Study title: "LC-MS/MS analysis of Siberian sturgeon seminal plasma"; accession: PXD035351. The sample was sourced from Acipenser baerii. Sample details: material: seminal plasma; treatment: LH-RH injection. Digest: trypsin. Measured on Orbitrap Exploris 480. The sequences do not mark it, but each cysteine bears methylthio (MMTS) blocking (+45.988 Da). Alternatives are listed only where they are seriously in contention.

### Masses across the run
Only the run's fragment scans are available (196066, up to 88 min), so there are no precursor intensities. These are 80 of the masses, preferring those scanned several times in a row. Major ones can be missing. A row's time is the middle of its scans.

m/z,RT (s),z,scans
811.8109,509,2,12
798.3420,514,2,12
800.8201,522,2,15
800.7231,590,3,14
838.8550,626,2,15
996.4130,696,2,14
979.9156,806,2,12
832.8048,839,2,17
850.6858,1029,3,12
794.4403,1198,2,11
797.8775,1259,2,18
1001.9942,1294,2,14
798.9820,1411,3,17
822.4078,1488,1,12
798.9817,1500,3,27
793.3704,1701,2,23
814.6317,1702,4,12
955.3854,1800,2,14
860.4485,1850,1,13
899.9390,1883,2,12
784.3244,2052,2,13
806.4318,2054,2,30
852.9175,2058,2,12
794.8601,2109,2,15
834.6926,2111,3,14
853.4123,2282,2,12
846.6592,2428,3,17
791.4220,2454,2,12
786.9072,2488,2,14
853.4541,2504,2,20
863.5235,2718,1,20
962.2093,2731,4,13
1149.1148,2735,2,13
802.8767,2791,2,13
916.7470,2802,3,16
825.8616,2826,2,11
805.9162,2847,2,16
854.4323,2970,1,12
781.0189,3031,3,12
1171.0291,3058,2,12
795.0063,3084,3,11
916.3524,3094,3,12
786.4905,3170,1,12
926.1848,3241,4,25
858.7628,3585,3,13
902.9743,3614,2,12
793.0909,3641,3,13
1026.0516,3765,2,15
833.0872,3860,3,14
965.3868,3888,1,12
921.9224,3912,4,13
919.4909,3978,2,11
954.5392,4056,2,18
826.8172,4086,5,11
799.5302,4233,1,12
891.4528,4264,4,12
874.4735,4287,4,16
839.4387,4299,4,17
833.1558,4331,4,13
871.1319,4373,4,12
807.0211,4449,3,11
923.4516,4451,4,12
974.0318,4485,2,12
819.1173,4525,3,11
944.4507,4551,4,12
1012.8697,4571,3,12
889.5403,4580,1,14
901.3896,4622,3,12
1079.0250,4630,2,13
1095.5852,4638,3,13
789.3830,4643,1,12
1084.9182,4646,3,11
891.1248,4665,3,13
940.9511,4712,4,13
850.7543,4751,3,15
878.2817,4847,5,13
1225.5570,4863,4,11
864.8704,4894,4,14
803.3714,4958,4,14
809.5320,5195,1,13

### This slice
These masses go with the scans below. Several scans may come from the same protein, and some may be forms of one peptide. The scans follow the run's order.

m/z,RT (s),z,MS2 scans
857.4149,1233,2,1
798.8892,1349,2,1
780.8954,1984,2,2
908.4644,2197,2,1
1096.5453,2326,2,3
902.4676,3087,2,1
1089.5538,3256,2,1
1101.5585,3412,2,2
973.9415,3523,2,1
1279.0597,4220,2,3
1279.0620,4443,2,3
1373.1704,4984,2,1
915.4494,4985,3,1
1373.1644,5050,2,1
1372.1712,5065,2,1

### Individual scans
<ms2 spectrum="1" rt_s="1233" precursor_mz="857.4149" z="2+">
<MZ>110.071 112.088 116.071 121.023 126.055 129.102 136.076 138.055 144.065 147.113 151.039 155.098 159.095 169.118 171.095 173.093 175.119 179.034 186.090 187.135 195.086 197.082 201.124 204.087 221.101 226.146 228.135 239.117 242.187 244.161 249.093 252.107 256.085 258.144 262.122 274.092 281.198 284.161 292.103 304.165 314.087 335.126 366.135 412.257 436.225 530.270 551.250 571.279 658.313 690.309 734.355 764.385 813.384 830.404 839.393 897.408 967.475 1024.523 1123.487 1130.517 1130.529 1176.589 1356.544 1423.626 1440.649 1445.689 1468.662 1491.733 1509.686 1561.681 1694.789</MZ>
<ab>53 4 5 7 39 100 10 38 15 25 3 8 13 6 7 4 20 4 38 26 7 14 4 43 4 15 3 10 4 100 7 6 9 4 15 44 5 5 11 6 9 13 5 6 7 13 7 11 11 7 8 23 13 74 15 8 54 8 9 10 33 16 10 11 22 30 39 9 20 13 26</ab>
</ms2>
ID: no peptide assigned

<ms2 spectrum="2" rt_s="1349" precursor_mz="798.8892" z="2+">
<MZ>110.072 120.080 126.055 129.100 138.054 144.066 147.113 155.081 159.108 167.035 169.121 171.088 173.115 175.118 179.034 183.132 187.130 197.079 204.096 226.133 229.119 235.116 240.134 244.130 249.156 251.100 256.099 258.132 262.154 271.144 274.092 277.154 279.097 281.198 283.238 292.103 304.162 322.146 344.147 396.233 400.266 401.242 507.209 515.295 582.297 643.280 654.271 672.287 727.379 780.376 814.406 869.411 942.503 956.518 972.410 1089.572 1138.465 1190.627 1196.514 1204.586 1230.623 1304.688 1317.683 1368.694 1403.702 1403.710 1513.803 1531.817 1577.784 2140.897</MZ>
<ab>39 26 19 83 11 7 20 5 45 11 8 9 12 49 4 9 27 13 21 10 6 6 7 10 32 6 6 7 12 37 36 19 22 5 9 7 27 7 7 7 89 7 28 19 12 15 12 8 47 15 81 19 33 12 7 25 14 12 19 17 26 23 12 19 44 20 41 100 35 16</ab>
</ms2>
ID: YDLDFKSPDDPKR with an M+1 precursor (confident)
From: phosphopyruvate hydratase (ENO3, A0AAD8CMU5, Acipenser oxyrinchus)
Identified fragments:
120.08  Imm-F
175.12  y1
251.10  a2
279.10  b2
344.15  internal DLD
400.27  y3
507.21  b4
515.30  y4
654.27  b5
727.38  y6
814.41  y7
869.41  b7
942.50  y8
1089.57  y9
1196.51  b10
1204.59  y10
1317.68  y11

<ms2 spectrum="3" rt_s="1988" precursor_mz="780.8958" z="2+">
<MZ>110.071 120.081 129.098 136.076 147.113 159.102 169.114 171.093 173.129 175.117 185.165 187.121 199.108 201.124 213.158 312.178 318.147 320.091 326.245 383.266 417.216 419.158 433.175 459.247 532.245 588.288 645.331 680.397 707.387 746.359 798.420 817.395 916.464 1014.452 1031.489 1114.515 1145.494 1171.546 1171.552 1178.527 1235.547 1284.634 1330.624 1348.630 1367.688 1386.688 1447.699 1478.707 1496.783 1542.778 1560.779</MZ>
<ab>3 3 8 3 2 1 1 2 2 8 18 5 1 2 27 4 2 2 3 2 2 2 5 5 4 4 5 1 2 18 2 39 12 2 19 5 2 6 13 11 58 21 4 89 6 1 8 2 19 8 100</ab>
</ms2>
ID: IVIGM(ox)DVAASEFHR (confident)
From: phosphopyruvate hydratase (ENO3, A0AAD8CMU5, Acipenser oxyrinchus)
Identified fragments:
110.07  Imm-H
120.08  Imm-F
175.12  y1
185.17  a2
213.16  b2
312.18  y2
318.15  internal IGM(ox)
320.09  internal GM(ox)D
326.25  b3
383.27  b4
417.22  internal VIGM(ox)
419.16  internal GM(ox)DV
433.18  internal IGM(ox)D
459.25  y3
588.29  y4
645.33  b6
680.40  b7-CH4SO
746.36  y6
817.40  y7
916.46  y8
1031.49  y9
1171.55  y11-CH4SO
1178.53  y10
1235.55  y11
1284.63  y12-CH4SO
1330.62  y12-H2O
1348.63  y12
1447.70  y13
1560.78  precursor

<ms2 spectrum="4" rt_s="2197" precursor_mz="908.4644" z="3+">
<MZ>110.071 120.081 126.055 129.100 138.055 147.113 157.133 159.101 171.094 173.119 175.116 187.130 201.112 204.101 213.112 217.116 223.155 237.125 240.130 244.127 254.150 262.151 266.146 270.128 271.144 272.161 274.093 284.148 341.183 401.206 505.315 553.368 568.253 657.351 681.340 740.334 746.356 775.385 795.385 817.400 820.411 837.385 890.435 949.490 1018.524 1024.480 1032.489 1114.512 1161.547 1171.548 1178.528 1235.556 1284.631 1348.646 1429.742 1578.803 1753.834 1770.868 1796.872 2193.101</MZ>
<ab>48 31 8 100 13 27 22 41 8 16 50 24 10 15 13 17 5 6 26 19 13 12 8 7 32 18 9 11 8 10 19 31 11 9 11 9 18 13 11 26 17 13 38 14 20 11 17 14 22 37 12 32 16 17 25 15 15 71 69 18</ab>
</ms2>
ID: SAIEKAGYPDKIVIGM(ox)DVAASEFHR with an M+3 precursor (fairly confident)
From: phosphopyruvate hydratase (ENO3, A0AAD8CMU5, Acipenser oxyrinchus)
Identified fragments:
110.07  Imm-H
120.08  Imm-F
175.12  y1
254.15  b3-H2O
272.16  b3
341.18  internal PDK
401.21  b4
657.35  b7
746.36  y6
817.40  y7
820.41  b8
1032.49  b10
1171.55  y11-CH4SO
1178.53  y10
1235.56  y11
1284.63  y12-CH4SO
1348.65  y12

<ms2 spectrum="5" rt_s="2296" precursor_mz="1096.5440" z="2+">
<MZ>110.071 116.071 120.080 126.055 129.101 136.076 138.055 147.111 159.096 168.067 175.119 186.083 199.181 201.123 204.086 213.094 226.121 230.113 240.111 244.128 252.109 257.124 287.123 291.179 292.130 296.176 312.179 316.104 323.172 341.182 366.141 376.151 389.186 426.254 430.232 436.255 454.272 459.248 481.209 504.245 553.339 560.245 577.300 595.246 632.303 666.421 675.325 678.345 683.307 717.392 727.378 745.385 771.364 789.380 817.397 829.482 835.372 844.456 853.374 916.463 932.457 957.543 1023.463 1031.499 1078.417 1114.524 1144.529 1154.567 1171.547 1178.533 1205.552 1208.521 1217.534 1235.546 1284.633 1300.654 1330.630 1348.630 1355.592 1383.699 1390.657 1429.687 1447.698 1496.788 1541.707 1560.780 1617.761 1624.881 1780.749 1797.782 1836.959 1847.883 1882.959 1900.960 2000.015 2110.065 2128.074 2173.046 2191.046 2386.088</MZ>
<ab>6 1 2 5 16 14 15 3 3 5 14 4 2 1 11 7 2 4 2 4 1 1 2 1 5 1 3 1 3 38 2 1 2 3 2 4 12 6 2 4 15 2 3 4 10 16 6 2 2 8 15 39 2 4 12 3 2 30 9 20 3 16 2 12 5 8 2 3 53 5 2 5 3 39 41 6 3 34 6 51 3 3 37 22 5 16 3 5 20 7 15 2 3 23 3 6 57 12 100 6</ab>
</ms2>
Compared with scan 3, this peptide measures about 631.30 Da heavier. Recurring here: scan 3's y3, y7, y8, y9, y10, y11, y12 and y13. Moved by the same mass: scan 3's b2 to 844.46 (b8 here), b3 to 957.54 (b9 here).
ID: AGYPDKIVIGM(ox)DVAASEFHR (confident)
From: phosphopyruvate hydratase (ENO3, A0AAD8CMU5, Acipenser oxyrinchus)
Identified fragments:
110.07  Imm-H
120.08  Imm-F
136.08  Imm-Y
175.12  y1
230.11  internal AAS
292.13  b3
312.18  y2
341.18  internal PDK
376.15  internal YPD
389.19  b4
459.25  y3
504.25  internal YPDK
553.34  internal PDKIV
632.30  b6
666.42  internal PDKIVI
675.33  y5
717.39  a7
727.38  b7-H2O
745.39  b7
817.40  y7
844.46  b8
916.46  y8
932.46  b18-NH3 2+
957.54  b9
1031.50  y9
1114.52  y10-CH4SO
1171.55  y11-CH4SO
1178.53  y10
1217.53  y11-H2O
1235.55  y11
1284.63  y12-CH4SO
1330.63  y12-H2O
1348.63  y12
1383.70  y13-CH4SO
1429.69  b14-NH3
1447.70  y13
1496.79  y14-CH4SO
1560.78  y14
1624.88  y15-CH4SO
1836.96  y17-CH4SO
1882.96  y17-H2O
1900.96  y17
2000.02  y18-CH4SO

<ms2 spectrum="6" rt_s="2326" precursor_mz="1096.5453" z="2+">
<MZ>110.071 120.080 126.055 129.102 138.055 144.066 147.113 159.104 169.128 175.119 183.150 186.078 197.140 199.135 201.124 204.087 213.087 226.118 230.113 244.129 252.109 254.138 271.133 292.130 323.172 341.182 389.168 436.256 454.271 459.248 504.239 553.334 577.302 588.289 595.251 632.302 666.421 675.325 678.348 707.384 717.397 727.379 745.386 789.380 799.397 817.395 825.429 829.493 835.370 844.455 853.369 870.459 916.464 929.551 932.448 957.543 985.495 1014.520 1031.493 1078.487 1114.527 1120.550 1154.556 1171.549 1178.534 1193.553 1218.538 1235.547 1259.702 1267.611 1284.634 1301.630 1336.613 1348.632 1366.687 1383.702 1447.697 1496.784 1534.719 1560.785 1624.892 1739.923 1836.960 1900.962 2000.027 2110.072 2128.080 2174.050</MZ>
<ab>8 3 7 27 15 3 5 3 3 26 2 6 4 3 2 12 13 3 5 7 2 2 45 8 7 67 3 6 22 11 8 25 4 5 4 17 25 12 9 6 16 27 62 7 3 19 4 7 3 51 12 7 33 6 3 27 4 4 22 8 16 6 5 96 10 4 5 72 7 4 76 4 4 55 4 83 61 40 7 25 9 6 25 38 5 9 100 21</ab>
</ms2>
Same precursor as scan 5. The peaks in common include scan 5's y8, y9, y10, y11, y12, y13, y14 and y17.
ID: AGYPDKIVIGM(ox)DVAASEFHR (confident)
From: phosphopyruvate hydratase (ENO3, A0AAD8CMU5, Acipenser oxyrinchus)
Identified fragments:
110.07  Imm-H
120.08  Imm-F
175.12  y1
230.11  internal AAS
292.13  b3
341.18  internal PDK
459.25  y3
553.33  internal PDKIV
588.29  y4
632.30  b6
666.42  internal PDKIVI
675.33  y5
717.40  a7
727.38  b7-H2O
745.39  b7
817.40  y7
844.46  b8
916.46  y8
929.55  a9
932.45  b18-NH3 2+
957.54  b9
1031.49  y9
1114.53  y10-CH4SO
1171.55  y11-CH4SO
1178.53  y10
1218.54  y11-NH3
1235.55  y11
1284.63  y12-CH4SO
1348.63  y12
1383.70  y13-CH4SO
1447.70  y13
1496.78  y14-CH4SO
1560.79  y14
1624.89  y15-CH4SO
1836.96  y17-CH4SO
1900.96  y17
2000.03  y18-CH4SO

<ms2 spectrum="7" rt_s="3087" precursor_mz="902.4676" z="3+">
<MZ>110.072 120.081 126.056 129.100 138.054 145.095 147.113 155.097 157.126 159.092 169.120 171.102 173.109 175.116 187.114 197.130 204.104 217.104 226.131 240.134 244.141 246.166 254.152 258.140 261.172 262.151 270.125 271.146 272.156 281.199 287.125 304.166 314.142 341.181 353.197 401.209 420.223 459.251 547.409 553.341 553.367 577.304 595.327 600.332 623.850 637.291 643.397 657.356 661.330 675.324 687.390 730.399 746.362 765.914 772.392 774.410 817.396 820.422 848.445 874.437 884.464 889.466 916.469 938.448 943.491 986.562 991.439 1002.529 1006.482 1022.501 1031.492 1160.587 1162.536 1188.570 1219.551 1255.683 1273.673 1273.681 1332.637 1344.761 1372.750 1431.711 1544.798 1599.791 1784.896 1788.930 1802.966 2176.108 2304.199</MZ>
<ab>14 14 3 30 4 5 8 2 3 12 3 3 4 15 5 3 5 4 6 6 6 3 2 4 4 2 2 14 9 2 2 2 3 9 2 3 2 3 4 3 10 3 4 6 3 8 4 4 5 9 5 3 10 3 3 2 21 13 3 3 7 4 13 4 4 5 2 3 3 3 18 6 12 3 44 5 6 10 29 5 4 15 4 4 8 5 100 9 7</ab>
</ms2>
ID: SAIEKAGYPDKIVIGMDVAASEFHR with an M+1 precursor (confident)
From: phosphopyruvate hydratase (ENO3, A0AAD8CMU5, Acipenser oxyrinchus)
Identified fragments:
110.07  Imm-H
120.08  Imm-F
175.12  y1
254.15  b3-H2O
272.16  b3
341.18  internal PDK
401.21  b4
420.22  internal KAGY
459.25  y3
600.33  b6
657.36  b7
675.32  y5
746.36  y6
817.40  y7
820.42  b8
916.47  y8
1031.49  y9
1160.59  b11
1162.54  y10
1219.55  y11
1255.68  b12-H2O
1273.67  y23 2+
1273.68  b12
1332.64  y12
1344.76  a13
1372.75  b13
1431.71  y13
1544.80  y14
1788.93  b17
2176.11  y20
2304.20  y21

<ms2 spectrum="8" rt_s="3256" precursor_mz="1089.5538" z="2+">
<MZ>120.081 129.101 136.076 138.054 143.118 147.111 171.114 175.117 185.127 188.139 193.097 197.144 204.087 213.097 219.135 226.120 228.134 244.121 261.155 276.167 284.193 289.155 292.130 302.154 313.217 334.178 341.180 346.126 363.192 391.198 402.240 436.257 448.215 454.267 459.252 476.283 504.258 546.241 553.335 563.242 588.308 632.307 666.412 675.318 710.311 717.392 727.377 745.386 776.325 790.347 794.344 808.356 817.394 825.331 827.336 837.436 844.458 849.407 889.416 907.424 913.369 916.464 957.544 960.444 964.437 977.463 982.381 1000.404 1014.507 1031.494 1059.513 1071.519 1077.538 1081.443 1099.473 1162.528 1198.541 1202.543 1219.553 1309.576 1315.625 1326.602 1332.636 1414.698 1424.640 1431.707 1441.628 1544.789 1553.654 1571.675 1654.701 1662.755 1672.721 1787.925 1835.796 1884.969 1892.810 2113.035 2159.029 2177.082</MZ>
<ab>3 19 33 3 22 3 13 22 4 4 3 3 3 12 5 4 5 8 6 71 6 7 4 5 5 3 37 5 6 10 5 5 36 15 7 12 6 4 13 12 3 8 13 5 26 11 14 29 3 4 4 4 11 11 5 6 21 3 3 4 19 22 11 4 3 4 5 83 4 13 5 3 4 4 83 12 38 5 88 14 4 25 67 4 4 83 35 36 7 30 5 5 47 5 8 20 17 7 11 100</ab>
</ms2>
ID: AGYPDKIVIGMDVAASEFHR with an M+2 precursor (confident)
From: phosphopyruvate hydratase (ENO3, A0AAD8CMU5, Acipenser oxyrinchus)
Identified fragments:
120.08  Imm-F
136.08  Imm-Y
175.12  y1
292.13  b3
302.15  internal IGM
341.18  internal PDK
454.27  internal PDKI
459.25  y3
553.34  internal PDKIV
632.31  b6
675.32  y5
717.39  a7
727.38  b7-H2O
745.39  b7
817.39  y7
844.46  b8
916.46  y8
957.54  b9
1031.49  y9
1162.53  y10
1202.54  y11-NH3
1219.55  y11
1315.63  y12-NH3
1332.64  y12
1414.70  y13-NH3
1431.71  y13
1544.79  y14
1787.93  y16
1884.97  y17

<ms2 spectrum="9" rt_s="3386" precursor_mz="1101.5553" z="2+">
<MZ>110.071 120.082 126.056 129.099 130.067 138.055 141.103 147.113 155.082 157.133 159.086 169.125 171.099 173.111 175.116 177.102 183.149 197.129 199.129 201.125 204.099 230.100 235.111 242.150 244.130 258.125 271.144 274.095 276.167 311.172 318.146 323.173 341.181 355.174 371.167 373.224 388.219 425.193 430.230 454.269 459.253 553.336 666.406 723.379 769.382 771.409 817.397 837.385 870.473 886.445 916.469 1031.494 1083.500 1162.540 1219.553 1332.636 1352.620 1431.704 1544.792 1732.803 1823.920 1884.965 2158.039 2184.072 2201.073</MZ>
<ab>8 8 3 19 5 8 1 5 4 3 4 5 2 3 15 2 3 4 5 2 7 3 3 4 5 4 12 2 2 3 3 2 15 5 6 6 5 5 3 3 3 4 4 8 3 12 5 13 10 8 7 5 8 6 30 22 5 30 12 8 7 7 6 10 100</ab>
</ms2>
Compared with scan 6, this peptide measures about 10.02 Da heavier. The peaks in common include scan 6's y1, y3, y7, y8 and y9.
ID: (+26)-AGYPDKIVIGMDVAASEFHR (fairly confident)
From: phosphopyruvate hydratase (ENO3, A0AAD8CMU5, Acipenser oxyrinchus)
Identified fragments:
110.07  Imm-H
120.08  Imm-F
155.08  b2
175.12  y1
242.15  internal VAA
318.15  b3
341.18  internal PDK
454.27  internal PDKI
459.25  y3
553.34  internal PDKIV
771.41  b7
817.40  y7
870.47  b8
916.47  y8
1031.49  y9
1162.54  y10
1219.55  y11
1332.64  y12
1431.70  y13
1544.79  y14
1884.97  y17

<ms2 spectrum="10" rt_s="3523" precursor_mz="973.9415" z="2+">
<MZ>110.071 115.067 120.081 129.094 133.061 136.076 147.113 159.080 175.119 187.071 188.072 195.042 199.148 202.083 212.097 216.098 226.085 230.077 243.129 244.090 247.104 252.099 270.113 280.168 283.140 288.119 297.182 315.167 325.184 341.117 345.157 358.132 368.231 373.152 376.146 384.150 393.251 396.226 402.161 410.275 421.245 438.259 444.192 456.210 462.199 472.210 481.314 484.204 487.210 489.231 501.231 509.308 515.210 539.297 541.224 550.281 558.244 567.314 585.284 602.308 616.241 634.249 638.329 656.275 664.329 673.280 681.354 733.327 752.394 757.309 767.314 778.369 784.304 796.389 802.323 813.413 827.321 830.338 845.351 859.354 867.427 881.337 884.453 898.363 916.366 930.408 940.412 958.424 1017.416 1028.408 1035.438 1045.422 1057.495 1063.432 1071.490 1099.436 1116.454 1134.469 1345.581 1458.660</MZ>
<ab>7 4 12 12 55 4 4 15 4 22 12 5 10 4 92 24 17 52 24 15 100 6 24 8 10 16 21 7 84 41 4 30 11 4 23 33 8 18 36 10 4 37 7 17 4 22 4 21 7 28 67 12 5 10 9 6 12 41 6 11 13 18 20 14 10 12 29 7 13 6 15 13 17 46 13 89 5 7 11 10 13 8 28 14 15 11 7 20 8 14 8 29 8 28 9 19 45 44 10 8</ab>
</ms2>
ID: DATNVGDEGGFAPNILENN (confident)
From: phosphopyruvate hydratase (ENO3, A0AAD8CMU5, Acipenser oxyrinchus)
Identified fragments:
120.08  Imm-F
133.06  y1
187.07  b2
216.10  internal TN
230.08  y2-NH3
247.10  y2
283.14  internal APN
288.12  b3
315.17  internal TNV
358.13  y3-H2O
376.15  y3
384.15  b4-H2O
396.23  internal APNI
402.16  b4
472.21  y4-NH3
484.20  b5-NH3
489.23  y4
501.23  b5
541.22  b6-NH3
567.31  internal PNILE
585.28  y5-NH3
602.31  y5
673.28  b7
681.35  internal PNILEN
784.30  b8-H2O
796.39  y7-NH3
802.32  b8
813.41  y7
867.43  y8-NH3
884.45  y8
898.36  b10-H2O
916.37  b10
1035.44  a11
1045.42  b11-H2O
1063.43  b11
1116.45  b12-H2O
1134.47  b12
1345.58  b14
1458.66  b15

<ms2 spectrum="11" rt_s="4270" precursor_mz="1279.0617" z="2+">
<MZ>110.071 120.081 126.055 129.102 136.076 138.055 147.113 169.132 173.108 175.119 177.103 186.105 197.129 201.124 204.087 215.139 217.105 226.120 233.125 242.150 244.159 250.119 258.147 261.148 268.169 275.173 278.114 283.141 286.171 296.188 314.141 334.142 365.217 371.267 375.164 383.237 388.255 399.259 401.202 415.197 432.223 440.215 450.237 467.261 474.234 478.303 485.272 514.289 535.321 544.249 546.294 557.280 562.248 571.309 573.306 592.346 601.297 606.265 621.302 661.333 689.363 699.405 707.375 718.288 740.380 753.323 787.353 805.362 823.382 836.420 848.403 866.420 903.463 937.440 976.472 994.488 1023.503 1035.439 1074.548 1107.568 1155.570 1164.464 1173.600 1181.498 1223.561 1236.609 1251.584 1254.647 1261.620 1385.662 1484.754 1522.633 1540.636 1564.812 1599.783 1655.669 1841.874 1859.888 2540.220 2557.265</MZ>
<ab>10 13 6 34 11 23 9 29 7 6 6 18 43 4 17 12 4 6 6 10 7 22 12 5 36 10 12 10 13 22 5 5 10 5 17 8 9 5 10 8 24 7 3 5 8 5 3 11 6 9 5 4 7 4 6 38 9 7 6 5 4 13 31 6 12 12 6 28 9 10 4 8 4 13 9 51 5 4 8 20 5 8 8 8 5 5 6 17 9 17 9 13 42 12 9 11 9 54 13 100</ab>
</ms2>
ID: NYPVVSIEDPFDQDDWGNW(diox)TK (tentative); or NYPVVSIEDPFDQDDW(diox)GNWTK (tentative)
From: phosphopyruvate hydratase (ENO3, A0AAD8CMU5, Acipenser oxyrinchus)
Identified fragments (best match):
120.08  Imm-F
129.10  y1-H2O
136.08  Imm-Y
147.11  y1
250.12  a2
278.11  b2
375.16  b3
474.23  b4
573.31  b5
805.36  y6-H2O
823.38  y6
1164.46  y9-NH3
1181.50  y9
1261.62  b11
1522.63  y12-H2O
1540.64  y12
1655.67  y13

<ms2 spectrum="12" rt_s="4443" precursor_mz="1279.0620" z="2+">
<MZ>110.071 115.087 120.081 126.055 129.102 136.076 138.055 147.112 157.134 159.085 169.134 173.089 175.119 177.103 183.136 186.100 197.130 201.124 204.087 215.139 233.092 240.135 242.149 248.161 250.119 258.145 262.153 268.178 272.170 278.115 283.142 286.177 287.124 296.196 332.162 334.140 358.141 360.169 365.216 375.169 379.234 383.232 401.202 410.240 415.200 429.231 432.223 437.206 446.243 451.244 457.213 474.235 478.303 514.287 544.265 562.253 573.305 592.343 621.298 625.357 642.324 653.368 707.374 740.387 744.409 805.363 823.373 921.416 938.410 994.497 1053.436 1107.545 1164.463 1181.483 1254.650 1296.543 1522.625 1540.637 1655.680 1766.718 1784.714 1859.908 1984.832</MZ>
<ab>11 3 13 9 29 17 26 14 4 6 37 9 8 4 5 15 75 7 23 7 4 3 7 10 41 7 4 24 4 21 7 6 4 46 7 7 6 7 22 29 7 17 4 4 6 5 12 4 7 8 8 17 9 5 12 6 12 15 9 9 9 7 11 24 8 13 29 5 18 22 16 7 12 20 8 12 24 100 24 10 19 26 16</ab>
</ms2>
ID: NYPVVSIEDPFDQDDWGNW(diox)TK (tentative); or NYPVVSIEDPFDQDDW(diox)GNWTK (tentative)
From: phosphopyruvate hydratase (ENO3, A0AAD8CMU5, Acipenser oxyrinchus)
Identified fragments (best match):
120.08  Imm-F
129.10  y1-H2O
136.08  Imm-Y
147.11  y1
169.13  internal PV-CO
197.13  internal PV
201.12  internal SI
248.16  y2
250.12  a2
278.12  b2
286.18  internal VVS
296.20  internal PVV
358.14  b3-NH3
375.17  b3
383.23  internal PVVS
446.24  a4
457.21  b4-NH3
474.24  b4
573.31  b5
625.36  internal PVVSIE
642.32  b6-H2O
805.36  y6-H2O
823.37  y6
938.41  y7
1053.44  y8
1164.46  y9-NH3
1181.48  y9
1522.63  y12-H2O
1540.64  y12
1655.68  y13
1766.72  y14-H2O
1784.71  y14
1984.83  y16

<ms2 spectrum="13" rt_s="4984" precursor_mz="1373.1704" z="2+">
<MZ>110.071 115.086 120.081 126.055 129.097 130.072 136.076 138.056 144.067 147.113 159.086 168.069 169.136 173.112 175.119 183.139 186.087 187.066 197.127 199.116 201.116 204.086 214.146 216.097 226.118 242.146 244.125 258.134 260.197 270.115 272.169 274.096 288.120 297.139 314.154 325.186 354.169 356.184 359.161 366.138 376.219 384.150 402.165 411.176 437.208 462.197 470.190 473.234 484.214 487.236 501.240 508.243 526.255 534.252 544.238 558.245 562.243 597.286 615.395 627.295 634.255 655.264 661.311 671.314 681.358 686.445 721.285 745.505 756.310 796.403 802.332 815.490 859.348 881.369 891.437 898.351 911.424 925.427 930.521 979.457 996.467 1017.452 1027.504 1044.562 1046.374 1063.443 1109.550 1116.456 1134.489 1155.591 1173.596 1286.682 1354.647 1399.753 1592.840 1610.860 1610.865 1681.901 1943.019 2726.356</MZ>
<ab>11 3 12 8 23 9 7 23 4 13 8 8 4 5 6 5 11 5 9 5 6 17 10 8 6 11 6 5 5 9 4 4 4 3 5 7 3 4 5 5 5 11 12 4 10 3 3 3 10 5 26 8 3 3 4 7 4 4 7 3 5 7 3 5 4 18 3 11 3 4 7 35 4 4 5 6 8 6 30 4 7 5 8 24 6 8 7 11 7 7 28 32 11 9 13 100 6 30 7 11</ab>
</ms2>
ID: DATNVGDEGGFAPNILENN(deam)EALELLK with an M+1 precursor (fairly confident)
From: phosphopyruvate hydratase (ENO3, A0AAD8CMU5, Acipenser oxyrinchus)
Identified fragments:
120.08  Imm-F
147.11  y1
216.10  internal TN
260.20  y2
288.12  b3
325.19  internal PNI
384.15  b4-H2O
402.17  b4
473.23  a5
501.24  b5
558.25  b6
655.26  b7-H2O
681.36  internal PNILEN
686.45  y6
802.33  b8
815.49  y7
859.35  b9
898.35  b10-H2O
930.52  y8
1044.56  y9
1063.44  b11
1116.46  b12-H2O
1134.49  b12
1155.59  y10-H2O
1173.60  y10
1286.68  y11
1399.75  y12
1592.84  y14-H2O
1610.87  y14
1681.90  y15
1943.02  y18

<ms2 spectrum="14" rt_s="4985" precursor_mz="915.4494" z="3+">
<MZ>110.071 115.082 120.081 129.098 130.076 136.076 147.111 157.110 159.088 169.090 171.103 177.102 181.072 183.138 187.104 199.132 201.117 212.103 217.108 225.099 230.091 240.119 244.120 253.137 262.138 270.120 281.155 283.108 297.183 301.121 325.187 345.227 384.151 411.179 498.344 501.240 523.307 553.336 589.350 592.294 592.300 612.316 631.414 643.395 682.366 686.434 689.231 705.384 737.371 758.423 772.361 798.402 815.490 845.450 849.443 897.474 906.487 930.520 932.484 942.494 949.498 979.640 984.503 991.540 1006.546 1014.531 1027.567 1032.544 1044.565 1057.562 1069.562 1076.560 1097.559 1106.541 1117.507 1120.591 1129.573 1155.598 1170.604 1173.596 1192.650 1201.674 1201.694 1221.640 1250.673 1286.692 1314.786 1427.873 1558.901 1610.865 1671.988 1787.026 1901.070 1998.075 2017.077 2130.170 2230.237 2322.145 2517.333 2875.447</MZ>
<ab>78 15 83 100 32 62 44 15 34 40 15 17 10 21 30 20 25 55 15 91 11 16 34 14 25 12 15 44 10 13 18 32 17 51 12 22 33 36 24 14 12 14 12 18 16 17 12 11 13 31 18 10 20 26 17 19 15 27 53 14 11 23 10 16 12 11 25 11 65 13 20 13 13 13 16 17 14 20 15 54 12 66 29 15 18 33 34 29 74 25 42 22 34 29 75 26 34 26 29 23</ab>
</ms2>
Compared with scan 10, this peptide measures about 797.46 Da heavier. Shared peaks include scan 10's b5. Shifted by that mass: that scan's y1 to 930.52 (y8 here), y2 to 1044.57 (y9 here), y3 to 1173.60 (y10 here), y4 to 1286.69 (y11 here), y7 to 1610.87 (y14 here).
ID: DATNVGDEGGFAPNILENN(deam)EALELLK (fairly confident)
From: phosphopyruvate hydratase (ENO3, A0AAD8CMU5, Acipenser oxyrinchus)
Identified fragments:
120.08  Imm-F
147.11  y1
384.15  b4-H2O
501.24  b5
686.43  y6
815.49  y7
906.49  y16-NH3 2+
930.52  y8
1044.57  y9
1155.60  y10-H2O
1173.60  y10
1286.69  y11
1610.87  y14

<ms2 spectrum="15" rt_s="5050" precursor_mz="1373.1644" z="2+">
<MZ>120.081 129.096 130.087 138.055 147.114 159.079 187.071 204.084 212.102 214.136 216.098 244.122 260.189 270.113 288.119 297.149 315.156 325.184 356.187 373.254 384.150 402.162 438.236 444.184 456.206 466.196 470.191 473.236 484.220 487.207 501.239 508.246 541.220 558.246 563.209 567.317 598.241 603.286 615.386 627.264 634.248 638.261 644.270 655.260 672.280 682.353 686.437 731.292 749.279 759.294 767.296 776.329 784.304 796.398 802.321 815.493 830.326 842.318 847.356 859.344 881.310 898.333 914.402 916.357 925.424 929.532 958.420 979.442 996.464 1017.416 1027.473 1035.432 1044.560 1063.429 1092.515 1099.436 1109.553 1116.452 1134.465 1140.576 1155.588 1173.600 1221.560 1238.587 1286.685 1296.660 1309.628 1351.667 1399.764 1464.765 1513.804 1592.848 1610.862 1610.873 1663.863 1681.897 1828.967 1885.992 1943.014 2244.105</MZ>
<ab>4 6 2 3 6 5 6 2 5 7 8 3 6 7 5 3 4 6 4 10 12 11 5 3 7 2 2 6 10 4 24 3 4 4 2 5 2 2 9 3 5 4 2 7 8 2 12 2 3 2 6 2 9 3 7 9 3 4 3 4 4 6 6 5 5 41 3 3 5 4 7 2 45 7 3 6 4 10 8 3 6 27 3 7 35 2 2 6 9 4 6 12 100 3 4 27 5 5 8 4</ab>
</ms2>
ID: DATNVGDEGGFAPNILEN(deam)NEALELLK with an M+1 precursor (fairly confident)
From: phosphopyruvate hydratase (ENO3, A0AAD8CMU5, Acipenser oxyrinchus)
Identified fragments:
120.08  Imm-F
130.09  y1-NH3
147.11  y1
159.08  a2
187.07  b2
212.10  internal PN
216.10  internal TN
270.11  b3-H2O
288.12  b3
384.15  b4-H2O
402.16  b4
541.22  b6-NH3
558.25  b6
567.32  internal PNILE
686.44  y6
784.30  b8-H2O
802.32  b8
815.49  y7
842.32  b9-NH3
859.34  b9
916.36  b10
929.53  y8
1035.43  a11
1044.56  y9
1063.43  b11
1116.45  b12-H2O
1134.47  b12
1155.59  y10-H2O
1173.60  y10
1286.69  y11
1399.76  y12
1513.80  y13
1592.85  y14-H2O
1610.86  y14
1681.90  y15
1828.97  y16
1885.99  y17
1943.01  y18
2244.11  y21

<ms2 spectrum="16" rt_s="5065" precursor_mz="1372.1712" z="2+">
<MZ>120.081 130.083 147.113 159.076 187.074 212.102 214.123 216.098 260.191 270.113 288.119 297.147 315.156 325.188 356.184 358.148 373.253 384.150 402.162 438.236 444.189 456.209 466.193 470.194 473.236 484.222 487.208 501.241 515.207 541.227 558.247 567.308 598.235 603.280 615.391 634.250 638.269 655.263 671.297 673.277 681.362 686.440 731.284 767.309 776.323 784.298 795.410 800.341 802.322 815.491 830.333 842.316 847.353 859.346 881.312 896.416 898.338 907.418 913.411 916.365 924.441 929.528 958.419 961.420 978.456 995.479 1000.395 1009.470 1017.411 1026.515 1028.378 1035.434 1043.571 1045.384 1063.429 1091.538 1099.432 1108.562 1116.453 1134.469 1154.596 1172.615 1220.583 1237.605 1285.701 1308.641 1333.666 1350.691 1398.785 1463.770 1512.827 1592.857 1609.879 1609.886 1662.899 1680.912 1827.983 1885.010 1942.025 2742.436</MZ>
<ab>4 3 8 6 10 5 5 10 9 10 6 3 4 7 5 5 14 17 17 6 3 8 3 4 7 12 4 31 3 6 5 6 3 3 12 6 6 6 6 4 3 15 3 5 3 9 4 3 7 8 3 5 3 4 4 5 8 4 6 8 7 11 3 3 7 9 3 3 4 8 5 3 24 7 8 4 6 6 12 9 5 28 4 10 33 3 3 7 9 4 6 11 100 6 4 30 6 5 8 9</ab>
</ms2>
Compared with scan 14, the neutral mass is about 1.00 Da lighter. Recurring here: scan 14's y1, y6 and y7. Moved by the same mass: that scan's y8 to 929.53, y9 to 1043.57, y10 to 1172.62, y11 to 1285.70, y14 to 1609.88.
ID: DATNVGDEGGFAPNILENNEALELLK (confident)
From: phosphopyruvate hydratase (ENO3, A0AAD8CMU5, Acipenser oxyrinchus)
Identified fragments:
120.08  Imm-F
147.11  y1
159.08  a2
187.07  b2
212.10  internal PN
216.10  internal TN
288.12  b3
325.19  internal PNI
384.15  b4-H2O
402.16  b4
541.23  b6-NH3
558.25  b6
655.26  b7-H2O
673.28  b7
686.44  y6
802.32  b8
815.49  y7
842.32  b9-NH3
859.35  b9
916.37  b10
929.53  y8
1035.43  a11
1043.57  y9
1063.43  b11
1116.45  b12-H2O
1134.47  b12
1154.60  y10-H2O
1172.62  y10
1285.70  y11
1398.79  y12
1512.83  y13
1592.86  y14-NH3
1609.88  y14
1662.90  y15-H2O
1680.91  y15
1827.98  y16
1885.01  y17
1942.03  y18

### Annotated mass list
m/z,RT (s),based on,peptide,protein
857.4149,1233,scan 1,unlabelled,-
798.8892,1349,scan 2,YDLDFKSPDDPKR with an M+1 precursor,ENO3
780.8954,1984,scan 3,IVIGM(ox)DVAASEFHR,ENO3
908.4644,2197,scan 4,SAIEKAGYPDKIVIGM(ox)DVAASEFHR with an M+3 precursor,ENO3
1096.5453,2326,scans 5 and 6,AGYPDKIVIGM(ox)DVAASEFHR,ENO3
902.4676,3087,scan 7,SAIEKAGYPDKIVIGMDVAASEFHR with an M+1 precursor,ENO3
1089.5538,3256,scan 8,AGYPDKIVIGMDVAASEFHR with an M+2 precursor,ENO3
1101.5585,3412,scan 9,(+26)-AGYPDKIVIGMDVAASEFHR,ENO3
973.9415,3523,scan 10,DATNVGDEGGFAPNILENN,ENO3
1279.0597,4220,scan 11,NYPVVSIEDPFDQDDWGNW(diox)TK (site uncertain),ENO3
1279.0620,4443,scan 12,NYPVVSIEDPFDQDDWGNW(diox)TK (site uncertain),ENO3
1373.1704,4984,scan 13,DATNVGDEGGFAPNILENN(deam)EALELLK with an M+1 precursor,ENO3
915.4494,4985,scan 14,DATNVGDEGGFAPNILENN(deam)EALELLK,ENO3
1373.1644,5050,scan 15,DATNVGDEGGFAPNILEN(deam)NEALELLK with an M+1 precursor,ENO3
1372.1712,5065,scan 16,DATNVGDEGGFAPNILENNEALELLK,ENO3

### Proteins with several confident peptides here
- Scans 2, 3, 4, 5, 6, 7, 8, 9, 10, 11, 12, 13, 14, 15 and 16: 7 peptides of phosphopyruvate hydratase (ENO3, A0AAD8CMU5, Acipenser oxyrinchus). These scans cover residues 203-253, 257-269 and 286-306 of its 434 residues.